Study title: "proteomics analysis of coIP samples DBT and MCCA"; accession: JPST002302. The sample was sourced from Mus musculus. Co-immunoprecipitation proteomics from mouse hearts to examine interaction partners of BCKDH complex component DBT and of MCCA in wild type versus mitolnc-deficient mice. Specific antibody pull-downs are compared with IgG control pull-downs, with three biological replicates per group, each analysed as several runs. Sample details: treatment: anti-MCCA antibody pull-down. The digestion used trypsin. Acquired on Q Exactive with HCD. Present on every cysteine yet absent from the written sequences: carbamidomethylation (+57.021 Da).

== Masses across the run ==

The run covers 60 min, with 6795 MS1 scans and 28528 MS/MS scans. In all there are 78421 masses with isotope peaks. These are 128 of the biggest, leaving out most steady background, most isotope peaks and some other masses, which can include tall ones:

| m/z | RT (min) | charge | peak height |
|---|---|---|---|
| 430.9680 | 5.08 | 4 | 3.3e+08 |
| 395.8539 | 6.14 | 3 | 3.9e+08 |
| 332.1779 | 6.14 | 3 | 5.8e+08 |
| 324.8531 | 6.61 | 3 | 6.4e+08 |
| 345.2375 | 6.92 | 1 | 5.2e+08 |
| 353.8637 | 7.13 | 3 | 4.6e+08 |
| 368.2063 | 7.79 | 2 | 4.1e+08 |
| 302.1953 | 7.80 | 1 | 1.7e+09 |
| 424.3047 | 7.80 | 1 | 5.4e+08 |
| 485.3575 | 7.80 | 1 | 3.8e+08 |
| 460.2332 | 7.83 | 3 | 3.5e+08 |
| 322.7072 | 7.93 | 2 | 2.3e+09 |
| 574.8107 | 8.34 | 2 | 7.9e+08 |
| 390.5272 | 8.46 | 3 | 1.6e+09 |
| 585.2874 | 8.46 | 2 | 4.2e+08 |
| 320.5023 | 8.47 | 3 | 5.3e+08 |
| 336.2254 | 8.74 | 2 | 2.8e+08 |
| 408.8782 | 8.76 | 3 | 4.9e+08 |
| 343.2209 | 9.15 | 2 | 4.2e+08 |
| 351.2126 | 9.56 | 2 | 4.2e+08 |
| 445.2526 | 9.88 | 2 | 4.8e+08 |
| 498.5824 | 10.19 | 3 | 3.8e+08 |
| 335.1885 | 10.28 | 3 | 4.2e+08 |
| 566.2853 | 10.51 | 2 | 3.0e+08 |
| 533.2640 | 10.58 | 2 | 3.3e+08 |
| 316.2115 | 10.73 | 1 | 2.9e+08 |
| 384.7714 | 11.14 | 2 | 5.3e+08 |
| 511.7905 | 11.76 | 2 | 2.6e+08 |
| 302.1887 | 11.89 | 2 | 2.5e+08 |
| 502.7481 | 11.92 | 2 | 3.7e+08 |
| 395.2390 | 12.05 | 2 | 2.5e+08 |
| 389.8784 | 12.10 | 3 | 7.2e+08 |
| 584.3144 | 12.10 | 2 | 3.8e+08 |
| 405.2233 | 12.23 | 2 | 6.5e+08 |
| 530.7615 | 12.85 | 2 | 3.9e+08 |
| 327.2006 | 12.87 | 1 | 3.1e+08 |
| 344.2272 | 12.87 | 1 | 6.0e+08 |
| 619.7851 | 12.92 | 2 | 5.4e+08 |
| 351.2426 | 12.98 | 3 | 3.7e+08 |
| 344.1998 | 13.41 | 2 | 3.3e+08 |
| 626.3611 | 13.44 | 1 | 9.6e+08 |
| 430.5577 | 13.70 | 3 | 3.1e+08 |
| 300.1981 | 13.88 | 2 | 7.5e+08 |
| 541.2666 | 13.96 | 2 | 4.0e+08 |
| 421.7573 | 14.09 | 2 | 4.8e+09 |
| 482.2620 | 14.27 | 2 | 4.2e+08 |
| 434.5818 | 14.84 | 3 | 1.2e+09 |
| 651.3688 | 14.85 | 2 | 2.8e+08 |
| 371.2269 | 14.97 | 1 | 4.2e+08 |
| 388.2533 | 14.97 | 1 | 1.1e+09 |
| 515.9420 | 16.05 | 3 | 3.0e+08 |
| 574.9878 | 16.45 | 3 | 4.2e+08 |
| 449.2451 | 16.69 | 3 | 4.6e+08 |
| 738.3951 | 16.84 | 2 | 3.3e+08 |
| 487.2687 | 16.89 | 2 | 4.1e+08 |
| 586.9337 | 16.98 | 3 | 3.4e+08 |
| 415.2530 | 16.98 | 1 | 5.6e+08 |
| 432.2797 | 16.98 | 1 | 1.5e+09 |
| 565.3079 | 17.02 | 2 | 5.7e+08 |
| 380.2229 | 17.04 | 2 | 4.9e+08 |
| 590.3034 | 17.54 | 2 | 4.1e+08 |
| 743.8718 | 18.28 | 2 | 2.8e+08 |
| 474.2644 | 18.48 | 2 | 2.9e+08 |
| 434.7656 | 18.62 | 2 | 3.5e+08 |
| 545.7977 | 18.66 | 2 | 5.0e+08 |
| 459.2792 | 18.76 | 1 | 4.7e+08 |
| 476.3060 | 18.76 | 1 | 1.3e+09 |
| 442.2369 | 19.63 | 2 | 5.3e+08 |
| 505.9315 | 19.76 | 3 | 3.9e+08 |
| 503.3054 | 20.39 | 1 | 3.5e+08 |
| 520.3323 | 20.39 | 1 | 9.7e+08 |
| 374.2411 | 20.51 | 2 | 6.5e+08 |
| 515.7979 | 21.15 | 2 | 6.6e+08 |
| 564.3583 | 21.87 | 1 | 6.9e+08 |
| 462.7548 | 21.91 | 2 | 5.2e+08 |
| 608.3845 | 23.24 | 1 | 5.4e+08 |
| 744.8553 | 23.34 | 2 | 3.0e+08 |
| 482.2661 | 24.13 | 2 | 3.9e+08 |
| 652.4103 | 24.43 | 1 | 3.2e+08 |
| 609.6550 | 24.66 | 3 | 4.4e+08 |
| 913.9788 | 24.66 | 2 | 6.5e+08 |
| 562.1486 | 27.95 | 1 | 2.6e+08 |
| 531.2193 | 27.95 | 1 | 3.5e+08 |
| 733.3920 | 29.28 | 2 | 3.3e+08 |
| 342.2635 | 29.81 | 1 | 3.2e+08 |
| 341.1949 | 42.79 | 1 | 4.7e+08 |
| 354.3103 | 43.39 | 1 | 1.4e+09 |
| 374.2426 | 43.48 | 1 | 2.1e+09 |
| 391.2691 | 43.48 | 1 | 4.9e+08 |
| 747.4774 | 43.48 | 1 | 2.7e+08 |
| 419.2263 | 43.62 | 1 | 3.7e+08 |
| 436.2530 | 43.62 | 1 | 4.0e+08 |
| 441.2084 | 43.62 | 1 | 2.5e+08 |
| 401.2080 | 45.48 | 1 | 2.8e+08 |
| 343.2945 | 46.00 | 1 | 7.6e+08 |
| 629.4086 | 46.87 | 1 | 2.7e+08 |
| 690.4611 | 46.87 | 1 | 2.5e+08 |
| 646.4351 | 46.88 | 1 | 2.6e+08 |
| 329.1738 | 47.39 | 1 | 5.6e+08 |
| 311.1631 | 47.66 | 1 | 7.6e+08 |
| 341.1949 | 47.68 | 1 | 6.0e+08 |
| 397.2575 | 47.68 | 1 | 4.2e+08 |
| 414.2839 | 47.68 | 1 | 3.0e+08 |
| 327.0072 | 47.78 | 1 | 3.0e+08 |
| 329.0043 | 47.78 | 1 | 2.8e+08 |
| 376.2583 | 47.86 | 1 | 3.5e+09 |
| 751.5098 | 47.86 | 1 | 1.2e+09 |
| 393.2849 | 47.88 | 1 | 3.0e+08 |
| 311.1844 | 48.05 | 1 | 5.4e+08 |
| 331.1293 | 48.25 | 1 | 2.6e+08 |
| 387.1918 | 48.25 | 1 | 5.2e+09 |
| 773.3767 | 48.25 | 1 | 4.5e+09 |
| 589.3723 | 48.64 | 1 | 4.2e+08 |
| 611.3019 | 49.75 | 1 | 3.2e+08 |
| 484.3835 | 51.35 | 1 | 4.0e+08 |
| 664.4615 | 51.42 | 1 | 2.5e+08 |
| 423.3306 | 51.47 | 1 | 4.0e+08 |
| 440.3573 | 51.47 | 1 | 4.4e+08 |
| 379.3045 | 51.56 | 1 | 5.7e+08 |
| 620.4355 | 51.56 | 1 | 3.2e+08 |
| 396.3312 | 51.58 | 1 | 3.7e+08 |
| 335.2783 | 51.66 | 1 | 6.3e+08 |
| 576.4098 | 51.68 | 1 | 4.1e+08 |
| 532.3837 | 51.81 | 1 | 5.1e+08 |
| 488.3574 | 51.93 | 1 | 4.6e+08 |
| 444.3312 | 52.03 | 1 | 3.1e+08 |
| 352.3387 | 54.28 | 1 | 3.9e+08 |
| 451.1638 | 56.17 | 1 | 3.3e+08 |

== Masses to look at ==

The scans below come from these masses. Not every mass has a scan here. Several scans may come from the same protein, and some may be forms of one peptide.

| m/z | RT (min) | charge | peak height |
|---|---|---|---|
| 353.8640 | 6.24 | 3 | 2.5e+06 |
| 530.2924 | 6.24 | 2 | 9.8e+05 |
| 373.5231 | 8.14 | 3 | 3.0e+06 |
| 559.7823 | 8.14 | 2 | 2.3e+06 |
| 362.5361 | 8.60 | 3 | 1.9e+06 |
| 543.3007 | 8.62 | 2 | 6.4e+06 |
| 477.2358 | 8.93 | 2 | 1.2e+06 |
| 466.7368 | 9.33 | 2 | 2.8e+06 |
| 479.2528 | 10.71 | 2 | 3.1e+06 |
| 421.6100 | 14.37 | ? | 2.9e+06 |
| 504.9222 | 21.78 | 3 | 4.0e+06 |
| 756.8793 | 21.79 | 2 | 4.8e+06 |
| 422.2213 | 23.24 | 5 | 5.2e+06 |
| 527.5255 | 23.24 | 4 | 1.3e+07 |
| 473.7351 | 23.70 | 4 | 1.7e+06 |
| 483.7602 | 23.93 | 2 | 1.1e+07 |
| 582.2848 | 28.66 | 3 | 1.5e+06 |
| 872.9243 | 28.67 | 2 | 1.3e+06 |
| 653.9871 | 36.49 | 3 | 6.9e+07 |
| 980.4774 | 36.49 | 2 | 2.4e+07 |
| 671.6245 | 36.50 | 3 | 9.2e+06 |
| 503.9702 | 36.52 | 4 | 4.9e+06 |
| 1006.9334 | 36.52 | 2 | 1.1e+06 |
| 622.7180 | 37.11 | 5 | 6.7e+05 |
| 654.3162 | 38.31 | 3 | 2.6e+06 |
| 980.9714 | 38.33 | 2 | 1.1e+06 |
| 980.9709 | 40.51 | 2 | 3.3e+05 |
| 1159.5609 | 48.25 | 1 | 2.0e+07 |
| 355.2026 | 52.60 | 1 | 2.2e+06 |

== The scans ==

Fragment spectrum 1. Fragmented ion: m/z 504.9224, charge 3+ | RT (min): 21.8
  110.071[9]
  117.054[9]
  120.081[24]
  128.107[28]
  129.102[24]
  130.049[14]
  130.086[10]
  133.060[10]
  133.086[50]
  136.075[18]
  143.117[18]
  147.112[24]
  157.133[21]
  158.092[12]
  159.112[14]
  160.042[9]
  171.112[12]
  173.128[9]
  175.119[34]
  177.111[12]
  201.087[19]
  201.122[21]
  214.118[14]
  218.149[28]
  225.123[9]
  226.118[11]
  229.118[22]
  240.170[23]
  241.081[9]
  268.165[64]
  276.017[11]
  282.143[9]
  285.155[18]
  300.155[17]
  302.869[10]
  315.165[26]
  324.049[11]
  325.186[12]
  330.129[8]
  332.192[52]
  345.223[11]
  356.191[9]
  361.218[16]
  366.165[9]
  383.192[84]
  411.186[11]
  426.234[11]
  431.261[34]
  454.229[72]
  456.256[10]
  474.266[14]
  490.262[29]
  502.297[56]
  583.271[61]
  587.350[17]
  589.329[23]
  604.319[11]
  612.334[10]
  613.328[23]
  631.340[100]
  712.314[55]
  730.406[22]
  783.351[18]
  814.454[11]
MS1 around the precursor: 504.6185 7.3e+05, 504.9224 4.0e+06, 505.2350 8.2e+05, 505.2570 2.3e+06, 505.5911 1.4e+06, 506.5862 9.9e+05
Peak annotations: y1-H2O = 129.102, y1-NH3 = 130.086, int(AV-CO) = 143.117, y1 = 147.112, int(AV) = 171.112, int(AE) = 201.087, y2-NH3 = 201.122, int(VN) = 214.118, y2 = 218.149, int(VE) = 229.118, a2 = 240.170, b2 = 268.165, int(EAV-H2O) = 282.143, int(AVN) = 285.155, int(EAV) = 300.155, y3-NH3 = 315.165, int(AEE) = 330.129, y3 = 332.192, int(AVNA) = 356.191, b3-NH3 = 366.165, b3 = 383.192, a4 = 426.234, y4 = 431.261, b4 = 454.229, y5 = 502.297, b5 = 583.271, y6-H2O = 613.328, y6 = 631.340, b6 = 712.314, y7 = 730.406, b7 = 783.351
Putative IDs: {"[+26.0157]-LQDAEEAVEAVNAK": "good"}
Protein: Myosin-6 (Myh6, Q02566) (or a close relative)

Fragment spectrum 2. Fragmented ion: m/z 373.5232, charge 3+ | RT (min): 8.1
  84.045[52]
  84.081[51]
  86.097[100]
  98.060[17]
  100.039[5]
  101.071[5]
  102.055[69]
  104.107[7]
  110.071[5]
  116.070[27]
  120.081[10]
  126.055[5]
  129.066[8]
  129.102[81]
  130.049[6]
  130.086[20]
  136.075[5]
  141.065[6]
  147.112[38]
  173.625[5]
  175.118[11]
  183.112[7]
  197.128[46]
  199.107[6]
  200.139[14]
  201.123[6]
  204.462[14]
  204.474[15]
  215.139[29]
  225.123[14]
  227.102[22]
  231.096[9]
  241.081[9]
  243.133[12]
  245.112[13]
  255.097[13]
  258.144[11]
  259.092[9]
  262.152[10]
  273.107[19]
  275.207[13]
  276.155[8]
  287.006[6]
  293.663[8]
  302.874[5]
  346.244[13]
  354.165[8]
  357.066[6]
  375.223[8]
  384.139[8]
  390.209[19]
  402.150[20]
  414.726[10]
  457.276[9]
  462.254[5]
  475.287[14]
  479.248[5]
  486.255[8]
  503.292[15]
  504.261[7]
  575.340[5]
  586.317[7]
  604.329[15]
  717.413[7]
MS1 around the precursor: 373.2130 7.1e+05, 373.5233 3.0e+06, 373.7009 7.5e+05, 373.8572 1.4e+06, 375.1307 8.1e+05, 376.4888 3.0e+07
Peak annotations: Imm-E-H2O = 84.045, Imm-K-NH3 = 84.081, Imm-L/I = 86.097, Imm-E = 102.055, a1 = 116.070, y1-H2O = 129.102, y1-NH3 = 130.086, y1 = 147.112, y3(2+) = 173.625, a2 = 245.112, b2-H2O = 255.097, b2 = 273.107, y2 = 275.207, y5-H2O(2+) = 293.663, y3 = 346.244, b3-H2O = 384.139, b3 = 402.150, y7-H2O(2+) = 414.726, y4-H2O = 457.276, y4 = 475.287, y8-H2O(2+) = 479.248, y5-H2O = 586.317, y5 = 604.329, y6 = 717.413
Putative IDs: {"[+42.0106]-TEELEEAKK": "good"}
Protein: Myosin-6 (Myh6, Q02566) (or a close relative)

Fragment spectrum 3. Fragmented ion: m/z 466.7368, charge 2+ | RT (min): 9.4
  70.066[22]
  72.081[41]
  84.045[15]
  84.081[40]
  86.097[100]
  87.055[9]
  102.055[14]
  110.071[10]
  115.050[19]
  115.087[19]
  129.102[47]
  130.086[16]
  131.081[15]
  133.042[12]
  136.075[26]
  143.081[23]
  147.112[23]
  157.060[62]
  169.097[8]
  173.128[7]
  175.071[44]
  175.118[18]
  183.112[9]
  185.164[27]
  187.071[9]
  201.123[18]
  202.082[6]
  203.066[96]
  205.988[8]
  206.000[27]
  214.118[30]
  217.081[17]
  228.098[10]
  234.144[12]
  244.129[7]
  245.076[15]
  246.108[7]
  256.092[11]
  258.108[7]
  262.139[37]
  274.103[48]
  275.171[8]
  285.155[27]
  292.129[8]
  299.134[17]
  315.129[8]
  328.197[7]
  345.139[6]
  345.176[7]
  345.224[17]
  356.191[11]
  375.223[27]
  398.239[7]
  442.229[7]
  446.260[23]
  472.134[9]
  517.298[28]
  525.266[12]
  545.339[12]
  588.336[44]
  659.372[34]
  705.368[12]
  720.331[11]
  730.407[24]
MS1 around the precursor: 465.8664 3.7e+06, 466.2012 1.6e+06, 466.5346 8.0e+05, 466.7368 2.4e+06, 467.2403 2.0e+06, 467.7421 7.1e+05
Peak annotations: Imm-K-NH3 = 84.081, Imm-L/I = 86.097, int(AA-CO) = 115.087, y1-H2O = 129.102, y1-NH3 = 130.086, int(AA) = 143.081, y1 = 147.112, a2 = 175.071, int(N[+0.9840]A) = 187.071, b2 = 203.066, int(AAA) = 214.118, y2-H2O = 244.129, a3 = 246.108, b3-H2O = 256.092, int(N[+0.9840]AA) = 258.108, y2 = 262.139, b3 = 274.103, int(AAAA) = 285.155, b4 = 345.139, y3 = 375.223, y4 = 446.260, y5 = 517.298, y6 = 588.336, y7 = 659.372, y8 = 730.407
Putative IDs: {"SN[+0.9840]AAAAALDK": "firm"}
Protein: Myosin-6 (Myh6, Q02566) (or a close relative)

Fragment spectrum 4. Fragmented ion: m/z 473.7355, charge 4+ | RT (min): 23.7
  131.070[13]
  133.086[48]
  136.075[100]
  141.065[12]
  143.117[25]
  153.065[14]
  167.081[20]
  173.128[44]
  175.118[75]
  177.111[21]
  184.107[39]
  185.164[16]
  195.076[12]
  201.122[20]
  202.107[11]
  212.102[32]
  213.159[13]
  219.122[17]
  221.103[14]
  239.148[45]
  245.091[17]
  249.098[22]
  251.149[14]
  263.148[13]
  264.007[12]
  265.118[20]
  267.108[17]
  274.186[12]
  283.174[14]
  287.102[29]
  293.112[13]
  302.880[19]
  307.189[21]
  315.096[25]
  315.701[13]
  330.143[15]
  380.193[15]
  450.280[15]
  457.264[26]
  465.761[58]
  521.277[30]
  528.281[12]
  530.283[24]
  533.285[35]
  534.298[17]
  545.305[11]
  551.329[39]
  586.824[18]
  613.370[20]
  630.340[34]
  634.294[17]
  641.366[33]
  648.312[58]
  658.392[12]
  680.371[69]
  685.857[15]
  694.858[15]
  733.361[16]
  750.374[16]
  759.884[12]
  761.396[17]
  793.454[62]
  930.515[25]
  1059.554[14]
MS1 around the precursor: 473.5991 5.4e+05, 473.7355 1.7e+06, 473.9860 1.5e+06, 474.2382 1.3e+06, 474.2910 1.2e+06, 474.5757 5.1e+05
Peak annotations: Imm-Y = 136.075, b1 = 141.065, int(SL-CO) = 173.128, y1 = 175.118, a2 = 184.107, b2-NH3 = 195.076, int(SL) = 201.122, b2 = 212.102, int(EH-H2O) = 249.098, int(HL) = 251.149, int(YE-CO) = 265.118, int(EH) = 267.108, int(YE) = 293.112, y12(4+) = 380.193, y3 = 450.280, y7(2+) = 465.761, y8-H2O(2+) = 521.277, y8(2+) = 530.283, y4-NH3 = 534.298, y4 = 551.329, y9(2+) = 586.824, y10(2+) = 630.340, y5 = 680.371, y11-H2O(2+) = 685.857, y11(2+) = 694.858, y12-H2O(2+) = 750.374, y6 = 793.454, y7 = 930.515, y8 = 1059.554
Putative IDs: {"[+26.0157]-NAYEESLEHLETFKR": "fair"}
Protein: Myosin-6 (Myh6, Q02566) (or a close relative), if the peptide is right

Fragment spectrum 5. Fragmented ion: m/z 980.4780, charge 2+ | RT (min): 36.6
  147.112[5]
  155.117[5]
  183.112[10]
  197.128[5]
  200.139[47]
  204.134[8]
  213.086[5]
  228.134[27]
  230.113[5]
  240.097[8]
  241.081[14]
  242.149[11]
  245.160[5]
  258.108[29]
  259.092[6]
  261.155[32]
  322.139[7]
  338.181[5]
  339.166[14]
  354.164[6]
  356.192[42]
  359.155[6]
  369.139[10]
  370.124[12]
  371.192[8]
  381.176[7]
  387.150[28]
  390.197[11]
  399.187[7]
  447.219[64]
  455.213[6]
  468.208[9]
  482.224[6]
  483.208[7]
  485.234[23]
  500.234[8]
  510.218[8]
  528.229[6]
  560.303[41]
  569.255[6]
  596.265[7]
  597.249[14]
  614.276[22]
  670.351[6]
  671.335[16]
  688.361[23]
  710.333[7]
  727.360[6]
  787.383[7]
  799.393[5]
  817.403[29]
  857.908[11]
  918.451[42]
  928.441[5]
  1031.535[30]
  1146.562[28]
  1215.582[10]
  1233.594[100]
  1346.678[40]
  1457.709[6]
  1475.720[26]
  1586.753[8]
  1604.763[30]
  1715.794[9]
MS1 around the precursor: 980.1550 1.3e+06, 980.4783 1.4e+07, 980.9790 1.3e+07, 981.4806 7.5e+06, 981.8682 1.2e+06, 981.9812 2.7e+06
Peak annotations: y1 = 147.112, a2 = 200.139, y2 = 204.134, b2 = 228.134, int(QE-CO) = 230.113, int(QE-H2O) = 240.097, int(EE-H2O) = 241.081, int(LQ) = 242.149, int(QE) = 258.108, int(EE) = 259.092, y3 = 261.155, b3-H2O = 338.181, b3-NH3 = 339.166, b3 = 356.192, int(TEQ) = 359.155, int(QEE-H2O) = 369.139, int(LQE) = 371.192, int(QEE) = 387.150, y4 = 390.197, y5 = 447.219, b4-NH3 = 468.208, b4 = 485.234, int(LQEE) = 500.234, y6 = 560.303, b5-H2O = 596.265, b5-NH3 = 597.249, b5 = 614.276, y7-H2O = 670.351, y7-NH3 = 671.335, y7 = 688.361, b6-NH3 = 710.333, b6 = 727.360, y8-H2O = 799.393, y8 = 817.403, y16-H2O(2+) = 857.908, y9 = 918.451, y10 = 1031.535, y11 = 1146.562, y12-H2O = 1215.582, y12 = 1233.594, y13 = 1346.678, y14-H2O = 1457.709, y14 = 1475.720, y15-H2O = 1586.753, y15 = 1604.763, y16-NH3 = 1715.794
Putative IDs: {"NLQEEISDLTEQLGEGGK": "firm"}
Protein: Myosin-6 (Myh6, Q02566)

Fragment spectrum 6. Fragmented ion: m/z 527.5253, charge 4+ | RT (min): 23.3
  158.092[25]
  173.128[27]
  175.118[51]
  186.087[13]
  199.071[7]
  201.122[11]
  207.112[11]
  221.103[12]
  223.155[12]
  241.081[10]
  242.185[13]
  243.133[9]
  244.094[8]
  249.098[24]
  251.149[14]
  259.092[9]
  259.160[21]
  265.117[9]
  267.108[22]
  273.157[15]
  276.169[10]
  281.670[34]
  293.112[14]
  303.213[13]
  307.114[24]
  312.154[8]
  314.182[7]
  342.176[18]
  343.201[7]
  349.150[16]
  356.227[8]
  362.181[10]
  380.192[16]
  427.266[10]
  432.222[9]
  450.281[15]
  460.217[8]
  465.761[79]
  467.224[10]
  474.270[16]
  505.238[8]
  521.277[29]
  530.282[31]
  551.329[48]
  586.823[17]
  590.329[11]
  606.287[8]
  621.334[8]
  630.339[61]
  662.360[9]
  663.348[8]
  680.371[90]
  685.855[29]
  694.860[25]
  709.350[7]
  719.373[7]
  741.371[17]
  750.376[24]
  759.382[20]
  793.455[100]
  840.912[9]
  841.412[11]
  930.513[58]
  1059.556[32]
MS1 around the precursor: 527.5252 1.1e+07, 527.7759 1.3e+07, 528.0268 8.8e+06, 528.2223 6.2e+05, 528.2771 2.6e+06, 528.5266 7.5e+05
Peak annotations: y1-NH3 = 158.092, int(SL-CO) = 173.128, y1 = 175.118, int(NA) = 186.087, int(SL) = 201.122, int(HL-CO) = 223.155, int(EE-H2O) = 241.081, b2 = 242.185, int(LE) = 243.133, int(EH-H2O) = 249.098, int(HL) = 251.149, int(EE) = 259.092, int(YE-CO) = 265.117, int(EH) = 267.108, y4(2+) = 276.169, int(YE) = 293.112, y2 = 303.213, int(KNA) = 314.182, int(NAY) = 349.150, b3 = 356.227, int(LEH-H2O) = 362.181, int(LEH) = 380.192, b4 = 427.266, y3 = 450.281, y7(2+) = 465.761, int(SLEH) = 467.224, y8-H2O(2+) = 521.277, y8(2+) = 530.282, y4 = 551.329, y9(2+) = 586.823, b5 = 590.329, y10-H2O(2+) = 621.334, y10(2+) = 630.339, y5-H2O = 662.360, y5-NH3 = 663.348, y5 = 680.371, y11-H2O(2+) = 685.855, y11(2+) = 694.860, b6 = 719.373, y12-H2O(2+) = 750.376, y12(2+) = 759.382, y6 = 793.455, y13(2+) = 840.912, y13(2+) M+1 = 841.412, y7 = 930.513, y8 = 1059.556
Putative IDs: {"LKNAYEESLEHLETFKR": "firm"}
Protein: Myosin-6 (Myh6, Q02566) (or a close relative)

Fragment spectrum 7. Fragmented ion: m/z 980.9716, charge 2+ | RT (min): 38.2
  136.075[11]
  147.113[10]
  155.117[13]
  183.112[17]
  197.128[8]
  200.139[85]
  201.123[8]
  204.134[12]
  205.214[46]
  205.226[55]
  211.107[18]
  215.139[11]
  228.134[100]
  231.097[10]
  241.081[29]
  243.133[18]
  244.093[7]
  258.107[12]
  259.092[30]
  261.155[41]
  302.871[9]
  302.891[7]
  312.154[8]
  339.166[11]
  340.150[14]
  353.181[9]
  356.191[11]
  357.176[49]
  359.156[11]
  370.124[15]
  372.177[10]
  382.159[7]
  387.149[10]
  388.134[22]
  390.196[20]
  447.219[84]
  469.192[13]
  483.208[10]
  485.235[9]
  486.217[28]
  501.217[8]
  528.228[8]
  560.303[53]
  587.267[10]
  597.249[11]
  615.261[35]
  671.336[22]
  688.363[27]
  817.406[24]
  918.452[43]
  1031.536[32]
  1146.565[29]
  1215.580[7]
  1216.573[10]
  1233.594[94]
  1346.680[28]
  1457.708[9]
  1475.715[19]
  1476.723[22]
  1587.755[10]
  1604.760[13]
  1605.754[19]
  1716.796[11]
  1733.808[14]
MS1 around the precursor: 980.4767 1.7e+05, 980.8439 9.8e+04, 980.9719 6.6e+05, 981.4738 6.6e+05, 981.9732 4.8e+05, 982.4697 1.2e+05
Against scan 5, the neutral mass is about 0.99 Da heavier. Shared peaks include that scan's y8, y9, y10, y11, y12, y13, y14 and y15. Shifted by that mass: that scan's b3 to 357.176, b4 to 486.217, b5 to 615.261.
Peak annotations: y1 = 147.113, int(IS-H2O) = 183.112, int(LT-H2O) = 197.128, a2 = 200.139, int(IS) = 201.123, y2 = 204.134, b2-NH3 = 211.107, int(LT) = 215.139, b2 = 228.134, int(TE) = 231.097, int(Q[+0.9840]E-H2O) = 241.081, int(LQ[+0.9840]) = 243.133, int(GEG) = 244.093, int(EQ) = 258.107, int(Q[+0.9840]E) = 259.092, y3 = 261.155, b3-H2O = 339.166, b3-NH3 = 340.150, b3 = 357.176, int(TEQ) = 359.156, int(Q[+0.9840]EE-H2O) = 370.124, int(LQ[+0.9840]E) = 372.177, int(Q[+0.9840]EE) = 388.134, y4 = 390.196, y5 = 447.219, b4-NH3 = 469.192, b4 = 486.217, int(LQ[+0.9840]EE) = 501.217, y6 = 560.303, a5 = 587.267, b5-H2O = 597.249, b5 = 615.261, y7-NH3 = 671.336, y7 = 688.363, y8 = 817.406, y9 = 918.452, y10 = 1031.536, y11 = 1146.565, y12-H2O = 1215.580, y12-NH3 = 1216.573, y12 = 1233.594, y13 = 1346.680, y14-H2O = 1457.708, y14 = 1475.715, y14 M+1 = 1476.723, y15 = 1604.760, y15 M+1 = 1605.754, y16 = 1733.808
Putative IDs: {"NLQ[+0.9840]EEISDLTEQLGEGGK": "firm"}
Protein: Myosin-6 (Myh6, Q02566)

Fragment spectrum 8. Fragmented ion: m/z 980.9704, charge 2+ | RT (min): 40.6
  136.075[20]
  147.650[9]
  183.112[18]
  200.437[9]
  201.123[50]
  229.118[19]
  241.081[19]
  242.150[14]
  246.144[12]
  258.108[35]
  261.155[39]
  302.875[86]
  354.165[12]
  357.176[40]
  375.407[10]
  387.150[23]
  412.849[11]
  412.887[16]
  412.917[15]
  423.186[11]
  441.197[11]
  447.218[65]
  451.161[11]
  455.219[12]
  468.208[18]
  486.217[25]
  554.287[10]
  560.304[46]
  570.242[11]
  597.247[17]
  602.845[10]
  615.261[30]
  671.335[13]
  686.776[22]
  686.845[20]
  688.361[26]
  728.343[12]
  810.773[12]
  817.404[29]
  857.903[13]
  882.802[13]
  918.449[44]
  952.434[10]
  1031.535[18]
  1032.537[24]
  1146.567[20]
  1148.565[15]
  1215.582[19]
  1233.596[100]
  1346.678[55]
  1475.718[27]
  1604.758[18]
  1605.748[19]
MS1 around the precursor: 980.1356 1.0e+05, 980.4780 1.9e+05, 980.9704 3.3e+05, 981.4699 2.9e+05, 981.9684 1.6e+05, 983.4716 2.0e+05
Same precursor as scan 7, but 2 min later. A modification may sit on another residue here, which would move the fragments between the two sites. Recurring here: that scan's y8, y9, y10, y11, y12, y13, y14 and y15.
Peak annotations: a2 = 201.123, b2 = 229.118, int(LQ) = 242.150, int(QE) = 258.108, y3 = 261.155, b3 = 357.176, int(QEE) = 387.150, y5 = 447.218, b4-H2O = 468.208, b4 = 486.217, y6 = 560.304, b5-H2O = 597.247, b5 = 615.261, y7-NH3 = 671.335, y7 = 688.361, b6 = 728.343, y8 = 817.404, y16-H2O(2+) = 857.903, y9 = 918.449, y10 = 1031.535, y11 = 1146.567, y12-H2O = 1215.582, y12 = 1233.596, y13 = 1346.678, y14 = 1475.718, y15 = 1604.758, y15 M+1 = 1605.748
Putative IDs: {"N[+0.9840]LQEEISDLTEQLGEGGK": "firm"}
Protein: Myosin-6 (Myh6, Q02566)

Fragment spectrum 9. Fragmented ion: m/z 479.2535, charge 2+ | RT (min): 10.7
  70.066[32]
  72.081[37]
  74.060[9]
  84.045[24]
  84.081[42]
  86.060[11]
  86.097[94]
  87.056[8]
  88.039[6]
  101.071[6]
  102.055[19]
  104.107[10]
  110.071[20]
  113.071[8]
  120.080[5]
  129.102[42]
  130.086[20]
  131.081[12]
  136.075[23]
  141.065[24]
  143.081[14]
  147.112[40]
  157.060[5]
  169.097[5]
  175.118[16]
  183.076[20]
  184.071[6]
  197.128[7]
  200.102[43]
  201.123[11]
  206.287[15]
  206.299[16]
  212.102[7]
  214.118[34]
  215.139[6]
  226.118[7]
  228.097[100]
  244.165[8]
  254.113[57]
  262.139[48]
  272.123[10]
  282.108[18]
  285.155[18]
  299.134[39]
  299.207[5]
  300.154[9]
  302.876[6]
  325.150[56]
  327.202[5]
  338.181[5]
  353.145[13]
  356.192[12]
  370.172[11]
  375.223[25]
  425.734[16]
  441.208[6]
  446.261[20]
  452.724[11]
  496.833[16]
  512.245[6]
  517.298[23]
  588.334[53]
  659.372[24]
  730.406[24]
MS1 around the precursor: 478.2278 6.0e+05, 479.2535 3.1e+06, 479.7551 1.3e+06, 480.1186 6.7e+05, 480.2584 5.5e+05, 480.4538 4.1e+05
Relative to scan 3, this peptide measures about 25.03 Da heavier. The peaks in common include that scan's y1, y2, y3, y4, y5, y6, y7 and y8. Moved by the same mass: that scan's b2 to 228.097, b3 to 299.134, b4 to 370.172.
Peak annotations: Imm-K-NH3 = 84.081, a1 = 86.060, Imm-L/I = 86.097, Imm-N = 87.056, Imm-D = 88.039, y1-H2O = 129.102, y1-NH3 = 130.086, int(AA) = 143.081, y1 = 147.112, a2 = 200.102, int(AAA) = 214.118, b2 = 228.097, y2 = 262.139, b3-NH3 = 282.108, int(AAAA) = 285.155, b3 = 299.134, int(ALD) = 300.154, int(AAAL) = 327.202, b4-NH3 = 353.145, b4 = 370.172, y3 = 375.223, b5 = 441.208, y4 = 446.261, b6 = 512.245, y5 = 517.298, y6 = 588.334, y7 = 659.372, y8 = 730.406
Putative IDs: {"[+26.0157]-SNAAAAALDK": "good"}
Protein: Myosin-6 (Myh6, Q02566) (or a close relative)

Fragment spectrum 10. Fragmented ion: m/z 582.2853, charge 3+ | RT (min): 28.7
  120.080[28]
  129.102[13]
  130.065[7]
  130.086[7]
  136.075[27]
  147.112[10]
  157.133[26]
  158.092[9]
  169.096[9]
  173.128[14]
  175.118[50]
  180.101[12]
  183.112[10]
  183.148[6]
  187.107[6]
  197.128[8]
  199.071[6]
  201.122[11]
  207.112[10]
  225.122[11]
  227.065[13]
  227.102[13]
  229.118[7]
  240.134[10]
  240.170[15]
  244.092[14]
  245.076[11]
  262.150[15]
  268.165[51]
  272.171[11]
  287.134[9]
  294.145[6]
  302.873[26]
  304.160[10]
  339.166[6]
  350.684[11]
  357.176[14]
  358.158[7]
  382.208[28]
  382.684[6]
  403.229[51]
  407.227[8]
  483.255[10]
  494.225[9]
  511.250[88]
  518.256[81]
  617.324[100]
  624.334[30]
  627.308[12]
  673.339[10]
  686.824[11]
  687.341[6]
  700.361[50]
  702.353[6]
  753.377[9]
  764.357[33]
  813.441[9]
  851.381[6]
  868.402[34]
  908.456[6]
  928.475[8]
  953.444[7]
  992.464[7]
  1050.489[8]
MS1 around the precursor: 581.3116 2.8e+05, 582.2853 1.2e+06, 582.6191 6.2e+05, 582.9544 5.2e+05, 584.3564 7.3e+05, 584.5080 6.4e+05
Peak annotations: y1-NH3 = 158.092, y1 = 175.118, int(DL-CO) = 201.122, int(ED-H2O) = 227.065, int(DL) = 229.118, a2 = 240.170, int(NE) = 244.092, int(ED) = 245.076, b2 = 268.165, y2-NH3 = 287.134, y2 = 304.160, int(NEI-H2O) = 339.166, y6-CH4SO(2+) = 350.684, int(NEI) = 357.176, int(IED) = 358.158, b3 = 382.208, y6(2+) = 382.684, y3 = 403.229, a4 = 483.255, b4-NH3 = 494.225, b4 = 511.250, y4 = 518.256, y5 = 617.324, b5 = 624.334, y6-CH4SO = 700.361, b6 = 753.377, y6 = 764.357, y7-CH4SO = 813.441, b7-NH3 = 851.381, b7 = 868.402, y8-CH4SO = 928.475, y8 = 992.464
Putative IDs: {"[+26.0157]-LQNEIEDLM[+15.9949]VDVER": "good"}
Protein: Myosin-6 (Myh6, Q02566) (or a close relative)

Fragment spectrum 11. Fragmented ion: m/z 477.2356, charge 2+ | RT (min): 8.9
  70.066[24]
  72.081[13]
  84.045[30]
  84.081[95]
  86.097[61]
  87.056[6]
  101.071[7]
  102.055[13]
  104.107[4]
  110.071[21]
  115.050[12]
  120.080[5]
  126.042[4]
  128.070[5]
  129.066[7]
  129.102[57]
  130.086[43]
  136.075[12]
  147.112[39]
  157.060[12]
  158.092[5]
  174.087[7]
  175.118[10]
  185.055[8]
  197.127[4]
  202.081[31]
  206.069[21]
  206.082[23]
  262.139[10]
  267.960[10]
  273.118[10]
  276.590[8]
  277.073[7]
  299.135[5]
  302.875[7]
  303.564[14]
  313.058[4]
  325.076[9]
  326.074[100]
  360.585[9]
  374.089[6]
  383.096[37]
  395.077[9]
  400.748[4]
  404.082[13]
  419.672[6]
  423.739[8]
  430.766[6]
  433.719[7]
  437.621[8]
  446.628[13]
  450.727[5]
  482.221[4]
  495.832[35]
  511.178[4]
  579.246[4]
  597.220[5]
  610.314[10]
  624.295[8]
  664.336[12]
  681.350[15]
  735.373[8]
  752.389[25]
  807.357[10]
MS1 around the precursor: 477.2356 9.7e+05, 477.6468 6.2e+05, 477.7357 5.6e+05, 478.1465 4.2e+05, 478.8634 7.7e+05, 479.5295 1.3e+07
Peak annotations: no ion series assigned
Putative IDs: none found

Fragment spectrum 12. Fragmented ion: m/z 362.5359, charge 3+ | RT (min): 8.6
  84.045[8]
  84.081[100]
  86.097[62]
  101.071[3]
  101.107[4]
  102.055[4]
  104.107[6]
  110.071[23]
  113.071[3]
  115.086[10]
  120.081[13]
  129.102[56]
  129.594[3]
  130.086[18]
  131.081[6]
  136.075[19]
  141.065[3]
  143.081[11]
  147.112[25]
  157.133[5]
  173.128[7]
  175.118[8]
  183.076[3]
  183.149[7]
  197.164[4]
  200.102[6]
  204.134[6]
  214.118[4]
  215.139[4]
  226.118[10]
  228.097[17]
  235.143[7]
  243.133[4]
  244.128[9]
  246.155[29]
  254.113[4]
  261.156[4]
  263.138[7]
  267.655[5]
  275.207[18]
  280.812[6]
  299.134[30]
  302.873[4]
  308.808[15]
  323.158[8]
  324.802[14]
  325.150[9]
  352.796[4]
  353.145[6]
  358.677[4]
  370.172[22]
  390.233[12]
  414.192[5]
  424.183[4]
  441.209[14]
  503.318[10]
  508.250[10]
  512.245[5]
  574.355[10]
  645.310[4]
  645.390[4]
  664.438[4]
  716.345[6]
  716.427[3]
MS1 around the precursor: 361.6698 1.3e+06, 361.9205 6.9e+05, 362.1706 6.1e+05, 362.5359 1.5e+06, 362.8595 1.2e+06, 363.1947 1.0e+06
Relative to scan 9, this peptide measures about 128.09 Da heavier. Recurring here: that scan's b2, b3, b4, b5, b6 and y1. Shifted by that mass: scan 9's y2 to 390.233 (y3 here), y3 to 503.318 (y4 here), y4 to 574.355 (y5 here), y5 to 645.390 (y6 here), y6 to 716.427 (y7 here).
Peak annotations: Imm-K-NH3 = 84.081, Imm-L/I = 86.097, Imm-K = 101.107, y1-H2O = 129.102, y2-NH3(2+) = 129.594, y1-NH3 = 130.086, y1 = 147.112, a2 = 200.102, int(AAA) = 214.118, b2 = 228.097, y2 = 275.207, b3 = 299.134, b4-NH3 = 353.145, b4 = 370.172, y3 = 390.233, b5-NH3 = 424.183, b5 = 441.209, y4 = 503.318, b6 = 512.245, y5 = 574.355, y6 = 645.390, y7 = 716.427
Putative IDs: {"[+26.0157]-SNAAAAALDKK": "good"}
Protein: Myosin-6 (Myh6, Q02566) (or a close relative)

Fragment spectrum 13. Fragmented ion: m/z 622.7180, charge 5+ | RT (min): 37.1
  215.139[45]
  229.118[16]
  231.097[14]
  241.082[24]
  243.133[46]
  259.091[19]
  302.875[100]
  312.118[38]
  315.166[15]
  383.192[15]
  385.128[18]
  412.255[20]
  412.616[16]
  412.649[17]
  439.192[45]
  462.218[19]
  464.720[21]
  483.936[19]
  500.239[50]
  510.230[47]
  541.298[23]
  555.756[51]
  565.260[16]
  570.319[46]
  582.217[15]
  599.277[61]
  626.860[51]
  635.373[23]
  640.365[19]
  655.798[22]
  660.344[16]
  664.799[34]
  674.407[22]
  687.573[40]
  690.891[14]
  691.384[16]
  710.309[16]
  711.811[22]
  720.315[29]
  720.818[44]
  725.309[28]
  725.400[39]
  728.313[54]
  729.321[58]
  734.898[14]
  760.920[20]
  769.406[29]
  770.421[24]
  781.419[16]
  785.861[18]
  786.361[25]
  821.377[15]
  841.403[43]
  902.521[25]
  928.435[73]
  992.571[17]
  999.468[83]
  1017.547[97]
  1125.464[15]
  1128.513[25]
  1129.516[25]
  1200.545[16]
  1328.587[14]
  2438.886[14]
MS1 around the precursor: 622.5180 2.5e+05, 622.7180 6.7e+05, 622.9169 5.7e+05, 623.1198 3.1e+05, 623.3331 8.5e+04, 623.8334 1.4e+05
Peak annotations: int(LE-CO) = 215.139, int(EV) = 229.118, int(EE-CO) = 231.097, int(EE-H2O) = 241.082, int(LE) = 243.133, int(EE) = 259.091, y3-H2O = 315.166, y4 = 462.218, y8(2+) = 464.720, y9(2+) = 500.239, y10-H2O(2+) = 555.756, y5 = 599.277, y12-H2O(2+) = 655.798, y12(2+) = 664.799, b11(2+) = 691.384, y6-H2O = 710.309, y13-H2O(2+) = 720.315, y13-H2O(2+) M+1 = 720.818, y6 = 728.313, y13(2+) = 729.321, b12(2+) = 734.898, b13(2+) = 770.421, y14(2+) = 785.861, y14(2+) M+1 = 786.361, y15(2+) = 821.377, y7 = 841.403, y8 = 928.435, y9 = 999.468, y10 = 1128.513, y10 M+1 = 1129.516, y12 = 1328.587
Putative IDs: {"[+43.0058]-KQLEVEKLELQSALEEAEASLEHEEGK": "speculative"}
Protein: Myosin-6 (Myh6, Q02566), if the peptide is right

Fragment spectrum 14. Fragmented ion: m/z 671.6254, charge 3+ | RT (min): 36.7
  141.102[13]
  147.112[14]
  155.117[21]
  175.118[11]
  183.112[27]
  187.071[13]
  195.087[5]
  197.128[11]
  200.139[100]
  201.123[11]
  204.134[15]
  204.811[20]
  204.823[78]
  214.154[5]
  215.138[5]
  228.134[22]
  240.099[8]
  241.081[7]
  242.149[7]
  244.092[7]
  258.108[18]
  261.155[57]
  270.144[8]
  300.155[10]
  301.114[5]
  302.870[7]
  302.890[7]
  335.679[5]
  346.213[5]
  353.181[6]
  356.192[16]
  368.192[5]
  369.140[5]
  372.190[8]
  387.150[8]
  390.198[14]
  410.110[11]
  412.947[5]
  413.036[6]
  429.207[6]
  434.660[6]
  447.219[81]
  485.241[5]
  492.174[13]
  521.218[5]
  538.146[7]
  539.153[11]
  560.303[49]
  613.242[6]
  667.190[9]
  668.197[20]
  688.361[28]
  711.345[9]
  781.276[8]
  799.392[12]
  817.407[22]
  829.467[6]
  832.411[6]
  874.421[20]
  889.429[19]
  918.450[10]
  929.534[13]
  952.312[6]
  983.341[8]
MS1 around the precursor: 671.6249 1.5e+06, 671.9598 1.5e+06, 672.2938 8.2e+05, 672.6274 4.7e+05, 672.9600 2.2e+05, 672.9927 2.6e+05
Relative to scan 5, the neutral mass is about 52.91 Da heavier. Shared peaks include scan 5's y2, y3, y4, y5, y6, y7, y8 and y9. Shifted by that mass: that scan's b4 to 538.146, b5 to 667.190.
Peak annotations: y1 = 147.112, int(IS-H2O) = 183.112, int(GE) = 187.071, int(LT-H2O) = 197.128, a2 = 200.139, int(IS) = 201.123, y2 = 204.134, int(LQ-CO) = 214.154, int(LT) = 215.138, b2 = 228.134, int(EQ-H2O) = 240.099, int(LQ) = 242.149, int(GEG) = 244.092, int(EQ) = 258.108, y3 = 261.155, int(LGE) = 300.155, int(GEGG) = 301.114, y7-H2O(2+) = 335.679, b3 = 356.192, y4-H2O = 372.190, y4 = 390.198, y5-H2O = 429.207, y5 = 447.219, b4 = 538.146, y6 = 560.303, b5 = 667.190, y7 = 688.361, y8-H2O = 799.392, y8 = 817.407, y9 = 918.450
Putative IDs: {"NLQEEISDLTEQLGEGGK plus an iron(III) ion in place of three protons (+52.911 Da), site not determined": "good"}
Protein: Myosin-6 (Myh6, Q02566)

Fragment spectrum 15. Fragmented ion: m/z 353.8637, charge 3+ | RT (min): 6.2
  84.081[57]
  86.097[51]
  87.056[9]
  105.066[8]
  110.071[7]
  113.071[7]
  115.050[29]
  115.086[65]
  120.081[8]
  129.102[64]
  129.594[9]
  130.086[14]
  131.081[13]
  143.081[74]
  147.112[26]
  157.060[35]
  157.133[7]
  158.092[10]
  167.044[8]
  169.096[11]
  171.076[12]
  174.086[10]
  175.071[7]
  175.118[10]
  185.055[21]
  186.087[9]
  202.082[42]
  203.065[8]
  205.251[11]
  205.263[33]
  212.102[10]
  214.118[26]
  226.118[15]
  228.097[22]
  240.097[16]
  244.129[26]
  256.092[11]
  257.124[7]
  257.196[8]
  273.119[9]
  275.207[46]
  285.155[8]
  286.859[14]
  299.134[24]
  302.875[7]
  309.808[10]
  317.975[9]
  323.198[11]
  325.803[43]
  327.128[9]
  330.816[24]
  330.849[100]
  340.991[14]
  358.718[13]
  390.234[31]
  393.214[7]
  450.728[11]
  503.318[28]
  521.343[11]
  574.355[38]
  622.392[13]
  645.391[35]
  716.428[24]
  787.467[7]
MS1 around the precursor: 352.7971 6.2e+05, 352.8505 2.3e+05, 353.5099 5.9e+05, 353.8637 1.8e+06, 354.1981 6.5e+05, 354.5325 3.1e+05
Relative to scan 12, this peptide measures about 26.02 Da lighter. Shared peaks include scan 12's y1, y2, y3, y4, y5, y6 and y7. Moved by the same mass: that scan's b2 to 202.082, b3 to 273.119.
Peak annotations: Imm-K-NH3 = 84.081, Imm-L/I = 86.097, Imm-N = 87.056, y1-H2O = 129.102, y2-NH3(2+) = 129.594, y1-NH3 = 130.086, y1 = 147.112, a2 = 174.086, b2-NH3 = 185.055, b2 = 202.082, int(AAA) = 214.118, b3-NH3 = 256.092, int(NAA) = 257.124, y2-H2O = 257.196, b3 = 273.119, y2 = 275.207, int(AAAA) = 285.155, y6(2+) = 323.198, b4-NH3 = 327.128, y7(2+) = 358.718, y3 = 390.234, y4 = 503.318, y5 = 574.355, y6 = 645.391, y7 = 716.428, y8 = 787.467
Putative IDs: {"SNAAAAALDKK": "firm"}
Protein: Myosin-6 (Myh6, Q02566) (or a close relative)

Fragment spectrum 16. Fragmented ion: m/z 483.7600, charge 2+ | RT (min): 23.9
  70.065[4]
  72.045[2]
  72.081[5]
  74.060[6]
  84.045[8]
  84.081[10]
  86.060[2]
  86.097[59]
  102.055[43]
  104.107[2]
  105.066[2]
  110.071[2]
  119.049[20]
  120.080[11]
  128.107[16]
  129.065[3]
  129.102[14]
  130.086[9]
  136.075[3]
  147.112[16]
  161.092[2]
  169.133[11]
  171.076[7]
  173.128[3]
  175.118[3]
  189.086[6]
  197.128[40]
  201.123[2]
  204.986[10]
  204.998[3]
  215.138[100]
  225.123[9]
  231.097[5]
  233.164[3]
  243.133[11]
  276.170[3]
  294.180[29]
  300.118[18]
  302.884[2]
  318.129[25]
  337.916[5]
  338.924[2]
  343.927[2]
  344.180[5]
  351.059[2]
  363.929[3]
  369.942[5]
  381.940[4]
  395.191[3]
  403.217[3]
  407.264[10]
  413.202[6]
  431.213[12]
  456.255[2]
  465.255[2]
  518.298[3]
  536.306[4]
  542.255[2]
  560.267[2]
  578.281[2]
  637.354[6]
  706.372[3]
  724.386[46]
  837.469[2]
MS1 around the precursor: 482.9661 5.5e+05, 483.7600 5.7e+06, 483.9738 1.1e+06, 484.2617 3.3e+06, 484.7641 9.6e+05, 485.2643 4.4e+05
Peak annotations: Imm-T = 74.060, Imm-E-H2O = 84.045, Imm-K-NH3 = 84.081, Imm-L/I = 86.097, a1 = 102.055, Imm-F = 120.080, y1-H2O = 129.102, y1-NH3 = 130.086, y1 = 147.112, int(ST-CO) = 161.092, int(ST-H2O) = 171.076, int(LS-CO) = 173.128, int(ST) = 189.086, int(LS) = 201.123, a2 = 215.138, b2-H2O = 225.123, int(TE) = 231.097, b2 = 243.133, y2-H2O = 276.170, y2 = 294.180, int(STE-H2O) = 300.118, int(STE) = 318.129, int(TEL) = 344.180, a4 = 403.217, y3 = 407.264, b4-H2O = 413.202, b4 = 431.213, y4-H2O = 518.298, y4 = 536.306, y5 = 637.354, y6-H2O = 706.372, y6 = 724.386, y7 = 837.469
Putative IDs: {"[+42.0106]-SLSTELFK": "tentative", "[+42.0106]-SLSTEIFK": "tentative"}
Mass alone cannot separate the I and L versions.
Protein: Myosin-6 (Myh6, Q02566) (or a close relative)

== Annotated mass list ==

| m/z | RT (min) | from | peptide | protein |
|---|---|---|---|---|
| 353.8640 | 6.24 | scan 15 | SNAAAAALDKK | Myh6 (or a close relative) |
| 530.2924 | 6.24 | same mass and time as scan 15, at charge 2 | SNAAAAALDKK | Myh6 (or a close relative) |
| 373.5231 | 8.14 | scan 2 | [+42.0106]-TEELEEAKK | Myh6 (or a close relative) |
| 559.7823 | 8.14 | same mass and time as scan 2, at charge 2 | [+42.0106]-TEELEEAKK | Myh6 (or a close relative) |
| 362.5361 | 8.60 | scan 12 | [+26.0157]-SNAAAAALDKK | Myh6 (or a close relative) |
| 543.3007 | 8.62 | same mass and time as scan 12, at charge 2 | [+26.0157]-SNAAAAALDKK | Myh6 (or a close relative) |
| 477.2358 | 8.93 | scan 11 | unassigned | - |
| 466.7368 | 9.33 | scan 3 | SN[+0.9840]AAAAALDK | Myh6 (or a close relative) |
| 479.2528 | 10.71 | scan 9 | [+26.0157]-SNAAAAALDK | Myh6 (or a close relative) |
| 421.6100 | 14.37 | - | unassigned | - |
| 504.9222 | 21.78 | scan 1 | [+26.0157]-LQDAEEAVEAVNAK | Myh6 (or a close relative) |
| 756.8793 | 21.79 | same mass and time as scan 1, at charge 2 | [+26.0157]-LQDAEEAVEAVNAK | Myh6 (or a close relative) |
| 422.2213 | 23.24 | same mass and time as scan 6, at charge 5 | LKNAYEESLEHLETFKR | Myh6 (or a close relative) |
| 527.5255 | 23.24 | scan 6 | LKNAYEESLEHLETFKR | Myh6 (or a close relative) |
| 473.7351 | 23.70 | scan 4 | [+26.0157]-NAYEESLEHLETFKR (uncertain) | Myh6 (or a close relative), if the peptide is right |
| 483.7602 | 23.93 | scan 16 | [+42.0106]-SLSTELFK (I or L uncertain) | Myh6 (or a close relative) |
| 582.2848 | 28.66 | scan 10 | [+26.0157]-LQNEIEDLM[+15.9949]VDVER | Myh6 (or a close relative) |
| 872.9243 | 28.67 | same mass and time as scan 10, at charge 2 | [+26.0157]-LQNEIEDLM[+15.9949]VDVER | Myh6 (or a close relative) |
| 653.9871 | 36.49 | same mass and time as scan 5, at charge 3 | NLQEEISDLTEQLGEGGK | Myh6 |
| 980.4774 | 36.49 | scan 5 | NLQEEISDLTEQLGEGGK | Myh6 |
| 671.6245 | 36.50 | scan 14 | NLQEEISDLTEQLGEGGK with an iron(III) ion in place of three protons (+52.911 Da) (unlocalised) | Myh6 |
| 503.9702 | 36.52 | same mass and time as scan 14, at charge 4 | NLQEEISDLTEQLGEGGK with an iron(III) ion in place of three protons (+52.911 Da) (unlocalised) | Myh6 |
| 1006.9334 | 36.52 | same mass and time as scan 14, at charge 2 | NLQEEISDLTEQLGEGGK and an iron(III) ion in place of three protons (+52.911 Da), position not fixed by the fragments | Myh6 |
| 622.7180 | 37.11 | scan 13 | [+43.0058]-KQLEVEKLELQSALEEAEASLEHEEGK (only a guess) | Myh6, if the peptide is right |
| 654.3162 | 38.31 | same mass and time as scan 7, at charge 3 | NLQ[+0.9840]EEISDLTEQLGEGGK | Myh6 |
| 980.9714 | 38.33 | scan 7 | NLQ[+0.9840]EEISDLTEQLGEGGK | Myh6 |
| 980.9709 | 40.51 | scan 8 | N[+0.9840]LQEEISDLTEQLGEGGK | Myh6 |
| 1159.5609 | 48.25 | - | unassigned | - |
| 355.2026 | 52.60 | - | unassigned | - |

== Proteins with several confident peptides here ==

- Scans 1, 2, 3, 5, 6, 7, 8, 9, 10, 12, 14, 15 and 16: 8 peptides of Myosin-6 (Myh6, Q02566). These scans cover residues 1385-1393, 1399-1412, 1423-1447, 1478-1502 and 1506-1523 of its 1938 residues. 7 of the peptides could also come from a close relative. Scans 4 and 13 may belong here too.